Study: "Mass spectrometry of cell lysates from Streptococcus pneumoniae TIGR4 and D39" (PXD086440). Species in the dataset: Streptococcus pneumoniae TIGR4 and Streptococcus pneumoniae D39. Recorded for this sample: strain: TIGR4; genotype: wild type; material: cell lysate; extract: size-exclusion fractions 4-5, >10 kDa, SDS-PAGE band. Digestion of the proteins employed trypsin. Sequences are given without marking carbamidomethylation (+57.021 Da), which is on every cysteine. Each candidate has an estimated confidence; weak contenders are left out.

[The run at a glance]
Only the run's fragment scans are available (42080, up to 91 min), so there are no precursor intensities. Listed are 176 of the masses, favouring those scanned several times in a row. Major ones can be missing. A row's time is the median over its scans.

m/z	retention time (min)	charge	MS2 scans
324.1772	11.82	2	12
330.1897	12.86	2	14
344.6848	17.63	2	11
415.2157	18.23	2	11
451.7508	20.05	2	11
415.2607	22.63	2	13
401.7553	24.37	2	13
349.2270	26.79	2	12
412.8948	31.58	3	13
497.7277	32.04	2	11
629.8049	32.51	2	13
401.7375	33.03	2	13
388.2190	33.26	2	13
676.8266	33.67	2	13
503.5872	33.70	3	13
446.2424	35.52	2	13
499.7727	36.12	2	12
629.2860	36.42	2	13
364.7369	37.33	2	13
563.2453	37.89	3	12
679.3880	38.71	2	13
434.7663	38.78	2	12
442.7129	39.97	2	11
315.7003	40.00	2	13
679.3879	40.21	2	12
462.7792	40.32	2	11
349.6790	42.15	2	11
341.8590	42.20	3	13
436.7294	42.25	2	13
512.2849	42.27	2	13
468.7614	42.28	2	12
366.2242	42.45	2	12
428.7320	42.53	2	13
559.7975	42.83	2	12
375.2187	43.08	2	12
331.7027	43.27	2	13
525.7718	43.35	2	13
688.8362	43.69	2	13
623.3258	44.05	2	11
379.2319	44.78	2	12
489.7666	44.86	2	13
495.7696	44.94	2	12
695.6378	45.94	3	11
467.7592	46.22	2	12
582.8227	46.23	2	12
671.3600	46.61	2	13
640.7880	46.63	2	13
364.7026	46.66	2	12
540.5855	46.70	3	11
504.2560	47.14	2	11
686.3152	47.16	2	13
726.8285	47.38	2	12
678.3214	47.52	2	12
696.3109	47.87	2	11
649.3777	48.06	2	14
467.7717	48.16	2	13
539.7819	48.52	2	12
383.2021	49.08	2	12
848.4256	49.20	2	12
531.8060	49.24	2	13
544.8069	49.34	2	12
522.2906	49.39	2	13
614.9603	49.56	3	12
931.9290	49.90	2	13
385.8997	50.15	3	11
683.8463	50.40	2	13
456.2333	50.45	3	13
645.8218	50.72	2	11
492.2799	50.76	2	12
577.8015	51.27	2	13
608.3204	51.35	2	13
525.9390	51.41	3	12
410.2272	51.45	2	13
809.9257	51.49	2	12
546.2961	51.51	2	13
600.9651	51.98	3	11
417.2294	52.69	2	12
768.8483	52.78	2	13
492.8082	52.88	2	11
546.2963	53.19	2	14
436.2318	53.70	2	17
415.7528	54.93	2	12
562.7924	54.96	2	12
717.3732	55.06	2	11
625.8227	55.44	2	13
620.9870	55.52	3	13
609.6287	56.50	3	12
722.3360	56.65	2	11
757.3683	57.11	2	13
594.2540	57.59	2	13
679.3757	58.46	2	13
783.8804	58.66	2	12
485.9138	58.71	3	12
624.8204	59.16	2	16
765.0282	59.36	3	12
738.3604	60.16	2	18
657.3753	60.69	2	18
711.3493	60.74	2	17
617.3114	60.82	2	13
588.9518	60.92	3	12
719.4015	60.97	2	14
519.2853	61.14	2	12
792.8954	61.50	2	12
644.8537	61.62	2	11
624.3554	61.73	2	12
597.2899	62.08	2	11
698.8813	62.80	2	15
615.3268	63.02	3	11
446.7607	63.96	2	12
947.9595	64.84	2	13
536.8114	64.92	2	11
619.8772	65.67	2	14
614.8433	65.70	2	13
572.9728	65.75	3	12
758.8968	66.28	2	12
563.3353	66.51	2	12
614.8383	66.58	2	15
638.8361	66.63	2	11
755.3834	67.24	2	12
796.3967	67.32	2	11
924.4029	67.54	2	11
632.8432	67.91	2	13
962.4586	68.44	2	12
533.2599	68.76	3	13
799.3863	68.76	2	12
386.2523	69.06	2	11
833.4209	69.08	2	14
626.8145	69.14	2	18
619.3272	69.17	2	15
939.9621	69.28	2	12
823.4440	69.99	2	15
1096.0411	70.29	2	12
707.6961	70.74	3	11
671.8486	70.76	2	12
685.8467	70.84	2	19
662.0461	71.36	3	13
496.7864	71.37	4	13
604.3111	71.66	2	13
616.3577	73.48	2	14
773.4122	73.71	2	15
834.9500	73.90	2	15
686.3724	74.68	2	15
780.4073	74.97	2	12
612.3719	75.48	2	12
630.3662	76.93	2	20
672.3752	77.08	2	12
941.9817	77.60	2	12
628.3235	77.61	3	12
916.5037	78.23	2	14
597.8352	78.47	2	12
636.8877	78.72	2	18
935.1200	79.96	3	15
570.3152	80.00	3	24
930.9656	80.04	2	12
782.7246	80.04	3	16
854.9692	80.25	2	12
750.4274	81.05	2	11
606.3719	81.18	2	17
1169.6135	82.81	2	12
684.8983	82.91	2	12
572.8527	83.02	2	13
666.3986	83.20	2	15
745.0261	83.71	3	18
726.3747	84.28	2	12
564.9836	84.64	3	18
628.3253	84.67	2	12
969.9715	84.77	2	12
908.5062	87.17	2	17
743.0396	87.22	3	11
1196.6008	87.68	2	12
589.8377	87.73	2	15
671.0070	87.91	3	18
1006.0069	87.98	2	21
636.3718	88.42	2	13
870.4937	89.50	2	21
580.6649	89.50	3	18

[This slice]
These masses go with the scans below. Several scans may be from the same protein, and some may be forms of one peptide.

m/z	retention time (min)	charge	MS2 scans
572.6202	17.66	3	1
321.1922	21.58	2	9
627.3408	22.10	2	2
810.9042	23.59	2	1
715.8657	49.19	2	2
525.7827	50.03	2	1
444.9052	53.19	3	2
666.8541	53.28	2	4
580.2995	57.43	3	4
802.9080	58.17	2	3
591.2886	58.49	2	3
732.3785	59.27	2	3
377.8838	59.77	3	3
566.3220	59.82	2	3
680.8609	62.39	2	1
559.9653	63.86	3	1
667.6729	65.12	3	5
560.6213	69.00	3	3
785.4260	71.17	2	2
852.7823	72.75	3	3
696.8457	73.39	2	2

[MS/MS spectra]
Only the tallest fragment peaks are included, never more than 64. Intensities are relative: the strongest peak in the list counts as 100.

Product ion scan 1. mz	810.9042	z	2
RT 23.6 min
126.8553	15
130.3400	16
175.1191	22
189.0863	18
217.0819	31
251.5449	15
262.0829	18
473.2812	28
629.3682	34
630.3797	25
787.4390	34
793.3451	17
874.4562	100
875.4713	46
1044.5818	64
Sequences that fit:
- SEVNM[+15.9949]GLSSAGVAVQR: fairly high
Source protein: Mid-cell-anchored protein Z (mapZ, Q8DR55)
Annotated peaks: 175.1191 y1; 473.2812 y4; 629.3682 y6; 787.4390 y8; 1044.5818 y11; 217.0819 b2; 189.0863 a2; 262.0829 int(NM[+15.9949])

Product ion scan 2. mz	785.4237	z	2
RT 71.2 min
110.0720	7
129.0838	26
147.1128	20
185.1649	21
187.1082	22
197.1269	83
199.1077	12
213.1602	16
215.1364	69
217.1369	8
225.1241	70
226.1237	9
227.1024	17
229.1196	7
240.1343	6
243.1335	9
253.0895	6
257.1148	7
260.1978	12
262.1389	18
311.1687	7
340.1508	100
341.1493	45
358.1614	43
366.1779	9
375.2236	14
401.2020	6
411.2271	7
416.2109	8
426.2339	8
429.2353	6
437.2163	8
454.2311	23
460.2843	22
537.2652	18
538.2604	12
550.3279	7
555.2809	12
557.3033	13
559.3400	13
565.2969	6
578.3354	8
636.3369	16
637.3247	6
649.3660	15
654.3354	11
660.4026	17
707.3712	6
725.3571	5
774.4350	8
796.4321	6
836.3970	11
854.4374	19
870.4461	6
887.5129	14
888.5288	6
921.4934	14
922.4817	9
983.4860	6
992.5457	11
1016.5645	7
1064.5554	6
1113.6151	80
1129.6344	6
Sequences that fit:
- EIDVPENLTVAEIK: high
Source protein: Chorismate synthase (aroC, Q04JX3)
Annotated peaks: 147.1128 y1; 260.1978 y2; 460.2843 y4; 559.3400 y5; 660.4026 y6; 887.5129 y8; 1016.5645 y9; 1113.6151 y10; 557.3033 y10++; 243.1335 b2; 358.1614 b3; 225.1241 b2-H2O; 340.1508 b3-H2O; 215.1364 a2; 197.1269 int(VP); 199.1077 int(PE-CO); 227.1024 int(PE); 229.1196 int(ID); 401.2020 int(TVAE); 454.2311 int(PENL); 555.2809 int(PENLT)

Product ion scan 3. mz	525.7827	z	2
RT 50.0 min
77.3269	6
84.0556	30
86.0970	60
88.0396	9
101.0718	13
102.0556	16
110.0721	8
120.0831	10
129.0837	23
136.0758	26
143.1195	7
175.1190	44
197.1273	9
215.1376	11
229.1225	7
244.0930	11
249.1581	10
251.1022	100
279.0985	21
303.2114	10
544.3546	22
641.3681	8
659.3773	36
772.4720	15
Sequences that fit:
- DYIDQIKR: high
Source protein: Chorismate synthase (aroC, Q04JX3)
Annotated peaks: 175.1190 y1; 303.2114 y2; 544.3546 y4; 659.3773 y5; 772.4720 y6; 279.0985 b2; 641.3681 y5-H2O; 88.0396 a1; 251.1022 a2; 244.0930 int(DQ); 86.0970 immonium L/I; 101.0718 immonium Q; 136.0758 immonium Y

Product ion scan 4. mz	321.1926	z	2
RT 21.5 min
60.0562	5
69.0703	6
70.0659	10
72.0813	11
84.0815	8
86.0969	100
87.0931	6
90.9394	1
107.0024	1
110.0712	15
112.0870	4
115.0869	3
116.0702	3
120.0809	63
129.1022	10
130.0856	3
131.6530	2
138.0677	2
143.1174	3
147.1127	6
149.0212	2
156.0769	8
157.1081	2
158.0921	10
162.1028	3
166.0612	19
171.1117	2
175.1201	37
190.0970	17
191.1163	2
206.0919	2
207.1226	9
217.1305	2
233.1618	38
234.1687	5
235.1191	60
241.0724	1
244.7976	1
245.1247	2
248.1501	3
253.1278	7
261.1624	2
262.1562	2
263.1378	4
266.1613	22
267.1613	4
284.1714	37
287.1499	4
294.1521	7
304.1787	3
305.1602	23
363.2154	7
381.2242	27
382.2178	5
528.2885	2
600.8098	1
Sequences that fit: no confident match

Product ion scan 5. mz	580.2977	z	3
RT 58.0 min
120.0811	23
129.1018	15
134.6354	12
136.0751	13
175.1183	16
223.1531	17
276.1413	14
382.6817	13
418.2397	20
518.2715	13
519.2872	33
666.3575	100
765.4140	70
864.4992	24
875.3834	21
Sequences that fit:
- M[+15.9949]KIENDQVVFTSGVR: high
Source protein: Chorismate synthase (aroC, Q04JX3)
Annotated peaks: 175.1183 y1; 418.2397 y4; 519.2872 y5; 666.3575 y6; 765.4140 y7; 864.4992 y8; 276.1413 b2; 518.2715 b4; 875.3834 b7; 120.0811 immonium F

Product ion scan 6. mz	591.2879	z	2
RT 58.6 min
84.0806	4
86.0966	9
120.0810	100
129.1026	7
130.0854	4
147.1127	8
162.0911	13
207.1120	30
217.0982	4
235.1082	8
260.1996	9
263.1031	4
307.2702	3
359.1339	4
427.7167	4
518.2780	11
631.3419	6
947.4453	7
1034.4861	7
Sequences that fit:
- FSSDNLEELK: high
Source protein: Chorismate synthase (aroC, Q04JX3)
Annotated peaks: 147.1127 y1; 260.1996 y2; 518.2780 y4; 1034.4861 y9; 235.1082 b2; 129.1026 y1-H2O; 130.0854 y1-NH3; 217.0982 b2-H2O; 207.1120 a2; 84.0806 immonium K-NH3; 86.0966 immonium L/I; 120.0810 immonium F

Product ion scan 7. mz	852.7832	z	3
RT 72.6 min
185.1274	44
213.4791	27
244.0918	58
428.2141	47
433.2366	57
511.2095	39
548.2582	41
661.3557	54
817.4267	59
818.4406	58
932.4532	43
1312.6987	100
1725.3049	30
Sequences that fit:
- AIQDVNAQFEKPAIVDGVLDTNAK: fairly high
Source protein: Mid-cell-anchored protein Z (mapZ, Q8DR55)
Annotated peaks: 433.2366 y4; 548.2582 y5; 661.3557 y6; 817.4267 y8; 932.4532 y9; 1312.6987 y13; 185.1274 b2; 428.2141 b4; 244.0918 int(QD)

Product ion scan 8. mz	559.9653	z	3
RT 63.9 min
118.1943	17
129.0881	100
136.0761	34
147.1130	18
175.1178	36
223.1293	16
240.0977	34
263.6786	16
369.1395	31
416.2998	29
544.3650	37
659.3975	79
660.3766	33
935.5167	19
Sequences that fit:
- EQEIKDYIDQIKR: fairly high
Source protein: Chorismate synthase (aroC, Q04JX3)
Annotated peaks: 175.1178 y1; 416.2998 y3; 544.3650 y4; 935.5167 y7; 240.0977 b2-H2O; 369.1395 b3-H2O; 136.0761 immonium Y

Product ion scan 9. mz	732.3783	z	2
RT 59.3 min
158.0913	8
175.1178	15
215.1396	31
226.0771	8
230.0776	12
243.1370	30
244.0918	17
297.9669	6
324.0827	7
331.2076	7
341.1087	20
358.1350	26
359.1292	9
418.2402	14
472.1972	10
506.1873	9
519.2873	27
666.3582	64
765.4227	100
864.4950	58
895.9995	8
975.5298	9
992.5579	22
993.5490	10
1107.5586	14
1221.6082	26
Compared with scan 5, this peptide measures about 275.13 Da lighter. Shared peaks include scan 5's y1, y4, y5, y6, y7 and y8. Moved by the same mass: that scan's b4 to 243.1370 (b2 here).
Sequences that fit:
- IENDQVVFTSGVR: high
Source protein: Chorismate synthase (aroC, Q04JX3)
Annotated peaks: 175.1178 y1; 331.2076 y3; 418.2402 y4; 519.2873 y5; 666.3582 y6; 765.4227 y7; 864.4950 y8; 992.5579 y9; 1107.5586 y10; 1221.6082 y11; 243.1370 b2; 472.1972 b4; 158.0913 y1-NH3; 975.5298 y9-NH3; 215.1396 a2; 230.0776 int(ND); 244.0918 int(EN); 358.1350 int(NDQ)

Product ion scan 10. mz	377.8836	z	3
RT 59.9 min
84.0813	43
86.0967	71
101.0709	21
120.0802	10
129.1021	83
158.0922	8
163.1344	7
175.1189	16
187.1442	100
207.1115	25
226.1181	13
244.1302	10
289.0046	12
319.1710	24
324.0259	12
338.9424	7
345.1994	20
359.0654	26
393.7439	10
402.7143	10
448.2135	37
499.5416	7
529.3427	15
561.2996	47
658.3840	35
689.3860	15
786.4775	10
Sequences that fit:
- TLLDKLEGSR: high
Source protein: Mid-cell-anchored protein Z (mapZ, Q8DR55)
Annotated peaks: 175.1189 y1; 319.1710 y3; 448.2135 y4; 561.2996 y5; 689.3860 y6; 345.1994 y6++; 402.7143 y7++; 158.0922 y1-NH3; 187.1442 a2; 244.1302 int(DK); 84.0813 immonium K-NH3; 86.0967 immonium L/I

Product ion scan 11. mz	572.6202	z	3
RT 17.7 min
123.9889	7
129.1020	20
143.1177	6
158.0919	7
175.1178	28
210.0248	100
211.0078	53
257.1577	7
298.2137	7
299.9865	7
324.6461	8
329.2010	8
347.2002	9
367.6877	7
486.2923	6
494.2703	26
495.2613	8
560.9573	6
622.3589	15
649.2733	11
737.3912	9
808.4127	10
Sequences that fit:
- QHRDEIEADKFATR: fairly high
Source protein: Mid-cell-anchored protein Z (mapZ, Q8DR55)
Annotated peaks: 175.1178 y1; 347.2002 y3; 494.2703 y4; 622.3589 y5; 737.3912 y6; 808.4127 y7; 158.0919 y1-NH3; 649.2733 b5-NH3; 324.6461 b5-H2O++

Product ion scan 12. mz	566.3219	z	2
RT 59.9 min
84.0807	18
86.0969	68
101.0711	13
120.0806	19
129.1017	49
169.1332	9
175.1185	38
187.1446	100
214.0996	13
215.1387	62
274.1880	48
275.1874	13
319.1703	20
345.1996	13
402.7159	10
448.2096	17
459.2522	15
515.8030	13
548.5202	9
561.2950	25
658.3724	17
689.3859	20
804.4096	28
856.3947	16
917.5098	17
The same neutral mass as scan 10, in a different charge state and at about the same time. Recurring here: scan 10's y1, y3, y4, y5, y6, y6++ and y7++.
Sequences that fit:
- TLLDKLEGSR: high
Source protein: Mid-cell-anchored protein Z (mapZ, Q8DR55)
Annotated peaks: 175.1185 y1; 319.1703 y3; 448.2096 y4; 561.2950 y5; 689.3859 y6; 345.1996 y6++; 804.4096 y7; 402.7159 y7++; 917.5098 y8; 459.2522 y8++; 515.8030 y9++; 215.1387 b2; 187.1446 a2; 84.0807 immonium K-NH3; 86.0969 immonium L/I

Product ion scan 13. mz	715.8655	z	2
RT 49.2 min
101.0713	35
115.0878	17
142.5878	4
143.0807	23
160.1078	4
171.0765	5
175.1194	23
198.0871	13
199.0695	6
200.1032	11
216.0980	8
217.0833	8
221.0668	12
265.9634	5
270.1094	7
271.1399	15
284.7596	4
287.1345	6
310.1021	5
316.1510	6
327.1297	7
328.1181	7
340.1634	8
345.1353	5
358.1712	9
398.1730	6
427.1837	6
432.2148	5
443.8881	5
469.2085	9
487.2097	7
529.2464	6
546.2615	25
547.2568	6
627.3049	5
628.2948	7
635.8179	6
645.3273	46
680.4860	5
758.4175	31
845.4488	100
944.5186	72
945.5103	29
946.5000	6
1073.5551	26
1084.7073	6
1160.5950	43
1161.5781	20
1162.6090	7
Sequences that fit:
- AAQSEVSIVNQER: high
Source protein: Chorismate synthase (aroC, Q04JX3)
Annotated peaks: 175.1194 y1; 432.2148 y3; 546.2615 y4; 645.3273 y5; 758.4175 y6; 845.4488 y7; 944.5186 y8; 1073.5551 y9; 1160.5950 y10; 143.0807 b2; 271.1399 b3; 358.1712 b4; 487.2097 b5; 287.1345 y2-NH3; 529.2464 y4-NH3; 628.2948 y5-NH3; 635.8179 y11-H2O++; 340.1634 b4-H2O; 469.2085 b5-H2O; 115.0878 a2; 198.0871 int(QS-H2O); 199.0695 int(SE-H2O); 200.1032 int(AQ); 216.0980 int(QS); 217.0833 int(SE); 316.1510 int(SEV); 101.0713 immonium Q

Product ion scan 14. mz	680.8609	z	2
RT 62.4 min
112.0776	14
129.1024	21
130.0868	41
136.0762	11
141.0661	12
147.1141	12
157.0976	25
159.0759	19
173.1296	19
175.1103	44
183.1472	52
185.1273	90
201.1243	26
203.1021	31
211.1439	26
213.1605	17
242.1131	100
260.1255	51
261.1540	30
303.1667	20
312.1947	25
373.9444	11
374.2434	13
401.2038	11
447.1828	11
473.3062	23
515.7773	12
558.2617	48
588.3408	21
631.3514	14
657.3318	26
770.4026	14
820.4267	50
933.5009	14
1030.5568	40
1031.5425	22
Sequences that fit:
- TTGAPITMDVINK: high
Source protein: Chorismate synthase (aroC, Q04JX3)
Annotated peaks: 147.1141 y1; 261.1540 y2; 374.2434 y3; 473.3062 y4; 588.3408 y5; 820.4267 y7; 933.5009 y8; 1030.5568 y9; 515.7773 y9++; 203.1021 b2; 260.1255 b3; 129.1024 y1-H2O; 130.0868 y1-NH3; 242.1131 b3-H2O; 175.1103 a2; 141.0661 int(TG-H2O); 159.0759 int(TG); 183.1472 int(PI-CO); 211.1439 int(PI); 213.1605 int(VI); 558.2617 int(PITMD)

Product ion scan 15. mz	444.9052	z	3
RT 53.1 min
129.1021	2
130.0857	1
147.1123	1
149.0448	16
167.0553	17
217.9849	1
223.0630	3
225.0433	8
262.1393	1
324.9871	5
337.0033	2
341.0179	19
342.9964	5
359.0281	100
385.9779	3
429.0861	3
Sequences that fit:
- TGNTELDKVLDK: low
Source protein: Mid-cell-anchored protein Z (mapZ, Q8DR55), if the peptide is right
Annotated peaks: 147.1123 y1; 262.1393 y2; 129.1021 y1-H2O; 130.0857 y1-NH3

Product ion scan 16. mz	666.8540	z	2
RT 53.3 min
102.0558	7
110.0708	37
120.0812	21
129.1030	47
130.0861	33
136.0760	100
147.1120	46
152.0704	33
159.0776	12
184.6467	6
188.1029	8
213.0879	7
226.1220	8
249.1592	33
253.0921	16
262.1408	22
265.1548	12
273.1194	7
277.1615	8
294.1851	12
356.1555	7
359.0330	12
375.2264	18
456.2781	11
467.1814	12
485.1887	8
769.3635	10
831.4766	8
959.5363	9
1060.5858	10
Sequences that fit:
- TGNTELDKVLDK: high
Source protein: Mid-cell-anchored protein Z (mapZ, Q8DR55)
Annotated peaks: 147.1120 y1; 262.1408 y2; 375.2264 y3; 959.5363 y8; 1060.5858 y9; 159.0776 b2; 273.1194 b3; 129.1030 y1-H2O; 130.0861 y1-NH3; 456.2781 y4-H2O; 356.1555 b4-H2O; 102.0558 immonium E

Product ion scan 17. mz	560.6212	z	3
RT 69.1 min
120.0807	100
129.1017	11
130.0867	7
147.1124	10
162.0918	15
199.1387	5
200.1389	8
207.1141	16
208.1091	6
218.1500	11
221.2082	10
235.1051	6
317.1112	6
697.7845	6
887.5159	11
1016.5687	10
Relative to scan 6, this peptide measures about 498.28 Da heavier. Shared peaks include that scan's b2 and y1. Moved by the same mass: scan 6's y4 to 1016.5687 (y9 here).
Sequences that fit:
- FSSDNLEELKEAVAK: fairly high
Source protein: Chorismate synthase (aroC, Q04JX3)
Annotated peaks: 147.1124 y1; 218.1500 y2; 887.5159 y8; 1016.5687 y9; 235.1051 b2; 129.1017 y1-H2O; 130.0867 y1-NH3; 200.1389 y2-H2O; 207.1141 a2; 120.0807 immonium F

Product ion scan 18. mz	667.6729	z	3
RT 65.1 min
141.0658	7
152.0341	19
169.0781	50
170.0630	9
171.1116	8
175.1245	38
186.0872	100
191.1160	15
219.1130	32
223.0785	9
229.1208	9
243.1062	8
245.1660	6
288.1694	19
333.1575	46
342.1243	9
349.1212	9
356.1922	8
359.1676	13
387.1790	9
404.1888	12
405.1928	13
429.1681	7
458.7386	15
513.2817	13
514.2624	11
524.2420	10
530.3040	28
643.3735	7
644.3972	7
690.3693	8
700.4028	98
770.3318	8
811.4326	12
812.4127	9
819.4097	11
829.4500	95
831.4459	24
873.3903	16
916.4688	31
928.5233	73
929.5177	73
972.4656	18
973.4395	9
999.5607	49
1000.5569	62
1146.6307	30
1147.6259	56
Sequences that fit:
- KNEEVESGVLPEDSILDK: fairly high
Source protein: a variant or close relative of Mid-cell-anchored protein Z (mapZ, Q8DR55)
Annotated peaks: 288.1694 y5++; 690.3693 y6; 819.4097 y7; 916.4688 y8; 458.7386 y8++; 873.3903 b8; 972.4656 b9
Further peaks fit a co-eluting peptide: GQFAVEGINQLR, charge 2, m/z 666.36; its peaks: 186.0872 b2; 333.1575 b3; 530.3040 y4; 829.4500 y7; 928.5233 y8; 999.5607 y9; 1146.6307 y10

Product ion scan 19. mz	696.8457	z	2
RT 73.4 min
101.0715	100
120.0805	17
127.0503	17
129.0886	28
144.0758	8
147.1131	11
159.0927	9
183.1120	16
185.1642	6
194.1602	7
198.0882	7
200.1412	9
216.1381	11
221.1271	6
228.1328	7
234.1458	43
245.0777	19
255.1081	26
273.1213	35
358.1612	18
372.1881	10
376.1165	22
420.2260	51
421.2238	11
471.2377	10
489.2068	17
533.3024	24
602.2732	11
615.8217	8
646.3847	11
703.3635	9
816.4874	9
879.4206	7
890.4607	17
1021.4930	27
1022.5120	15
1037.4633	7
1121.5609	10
Sequences that fit:
- GSQVMDEILWSK: high
Source protein: Chorismate synthase (aroC, Q04JX3)
Annotated peaks: 147.1131 y1; 234.1458 y2; 420.2260 y3; 533.3024 y4; 646.3847 y5; 890.4607 y7; 1021.4930 y8; 273.1213 b3; 372.1881 b4; 216.1381 y2-H2O; 615.8217 y10-H2O++; 127.0503 b2-H2O; 255.1081 b3-H2O; 200.1412 int(QV-CO); 228.1328 int(QV); 245.0777 int(DE); 358.1612 int(DEI); 376.1165 int(MDE); 101.0715 immonium Q; 159.0927 immonium W

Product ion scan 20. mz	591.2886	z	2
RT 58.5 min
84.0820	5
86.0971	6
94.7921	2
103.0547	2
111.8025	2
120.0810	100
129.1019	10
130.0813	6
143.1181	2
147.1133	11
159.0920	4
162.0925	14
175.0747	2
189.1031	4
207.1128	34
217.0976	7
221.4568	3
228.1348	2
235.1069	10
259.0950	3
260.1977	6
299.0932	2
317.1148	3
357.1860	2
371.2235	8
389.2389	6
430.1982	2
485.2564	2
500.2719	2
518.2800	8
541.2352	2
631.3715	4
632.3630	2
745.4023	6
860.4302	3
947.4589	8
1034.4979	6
Same precursor as scan 6 and at about the same time. Shared peaks include that scan's b2, y1, y2, y4 and y9.
Sequences that fit:
- FSSDNLEELK: high
Source protein: Chorismate synthase (aroC, Q04JX3)
Annotated peaks: 147.1133 y1; 260.1977 y2; 389.2389 y3; 518.2800 y4; 631.3715 y5; 745.4023 y6; 860.4302 y7; 947.4589 y8; 1034.4979 y9; 235.1069 b2; 129.1019 y1-H2O; 371.2235 y3-H2O; 500.2719 y4-H2O; 217.0976 b2-H2O; 207.1128 a2; 228.1348 int(NL); 485.2564 int(LEEL); 84.0820 immonium K-NH3; 86.0971 immonium L/I; 120.0810 immonium F

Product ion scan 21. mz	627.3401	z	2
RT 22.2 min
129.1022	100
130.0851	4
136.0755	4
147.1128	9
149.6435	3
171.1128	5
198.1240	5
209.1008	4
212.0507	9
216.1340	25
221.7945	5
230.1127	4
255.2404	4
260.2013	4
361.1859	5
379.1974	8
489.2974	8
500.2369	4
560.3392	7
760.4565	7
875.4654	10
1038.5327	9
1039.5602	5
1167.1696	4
Sequences that fit:
- SKYDSLATQIK: high
Source protein: Mid-cell-anchored protein Z (mapZ, Q8DR55)
Annotated peaks: 147.1128 y1; 489.2974 y4; 560.3392 y5; 760.4565 y7; 216.1340 b2; 379.1974 b3; 129.1022 y1-H2O; 130.0851 y1-NH3; 198.1240 b2-H2O; 361.1859 b3-H2O; 136.0755 immonium Y

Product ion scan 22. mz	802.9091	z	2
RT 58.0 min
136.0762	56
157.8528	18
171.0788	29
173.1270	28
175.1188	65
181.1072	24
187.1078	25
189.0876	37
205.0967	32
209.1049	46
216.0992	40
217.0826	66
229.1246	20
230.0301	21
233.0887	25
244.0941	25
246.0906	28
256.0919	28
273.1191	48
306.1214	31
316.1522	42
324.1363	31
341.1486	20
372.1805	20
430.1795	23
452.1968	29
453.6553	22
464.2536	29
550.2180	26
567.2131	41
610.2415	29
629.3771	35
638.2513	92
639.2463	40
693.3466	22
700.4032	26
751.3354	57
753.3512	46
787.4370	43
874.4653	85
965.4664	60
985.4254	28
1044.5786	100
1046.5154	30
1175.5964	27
Compared with scan 1, this peptide measures about 15.99 Da lighter. Recurring here: that scan's b2, y1, y6, y8 and y11.
Sequences that fit:
- SEVNMGLSSAGVAVQR: high
Source protein: Mid-cell-anchored protein Z (mapZ, Q8DR55)
Annotated peaks: 175.1188 y1; 629.3771 y6; 700.4032 y7; 787.4370 y8; 874.4653 y9; 1044.5786 y11; 217.0826 b2; 316.1522 b3; 189.0876 a2; 216.0992 int(SAG)

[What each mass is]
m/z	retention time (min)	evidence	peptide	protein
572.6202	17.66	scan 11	QHRDEIEADKFATR	mapZ
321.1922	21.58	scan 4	unlabelled	-
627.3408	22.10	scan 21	SKYDSLATQIK	mapZ
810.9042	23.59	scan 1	SEVNM[+15.9949]GLSSAGVAVQR	mapZ
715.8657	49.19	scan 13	AAQSEVSIVNQER	aroC
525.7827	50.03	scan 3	DYIDQIKR	aroC
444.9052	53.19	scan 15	TGNTELDKVLDK (uncertain)	mapZ, if the peptide is right
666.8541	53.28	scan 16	TGNTELDKVLDK	mapZ
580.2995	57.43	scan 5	M[+15.9949]KIENDQVVFTSGVR	aroC
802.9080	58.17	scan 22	SEVNMGLSSAGVAVQR	mapZ
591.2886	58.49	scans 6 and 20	FSSDNLEELK	aroC
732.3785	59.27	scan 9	IENDQVVFTSGVR	aroC
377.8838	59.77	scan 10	TLLDKLEGSR	mapZ
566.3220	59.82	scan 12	TLLDKLEGSR	mapZ
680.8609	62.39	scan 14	TTGAPITMDVINK	aroC
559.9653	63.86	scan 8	EQEIKDYIDQIKR	aroC
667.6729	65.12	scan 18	KNEEVESGVLPEDSILDK	a variant or close relative of mapZ
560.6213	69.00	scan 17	FSSDNLEELKEAVAK	aroC
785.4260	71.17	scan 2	EIDVPENLTVAEIK	aroC
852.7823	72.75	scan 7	AIQDVNAQFEKPAIVDGVLDTNAK	mapZ
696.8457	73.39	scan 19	GSQVMDEILWSK	aroC

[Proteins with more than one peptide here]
- Scans 1, 7, 10, 11, 12, 16, 18, 21 and 22: 7 peptides of Mid-cell-anchored protein Z (mapZ, Q8DR55) or of its close relatives. Scan 15 may belong here too.
- Scans 2, 3, 5, 6, 8, 9, 13, 14, 17, 19 and 20: 10 peptides of Chorismate synthase (aroC, Q04JX3). These scans cover residues 49-63, 67-79, 168-181, 184-209, 269-280 and 366-380 of its 388 residues.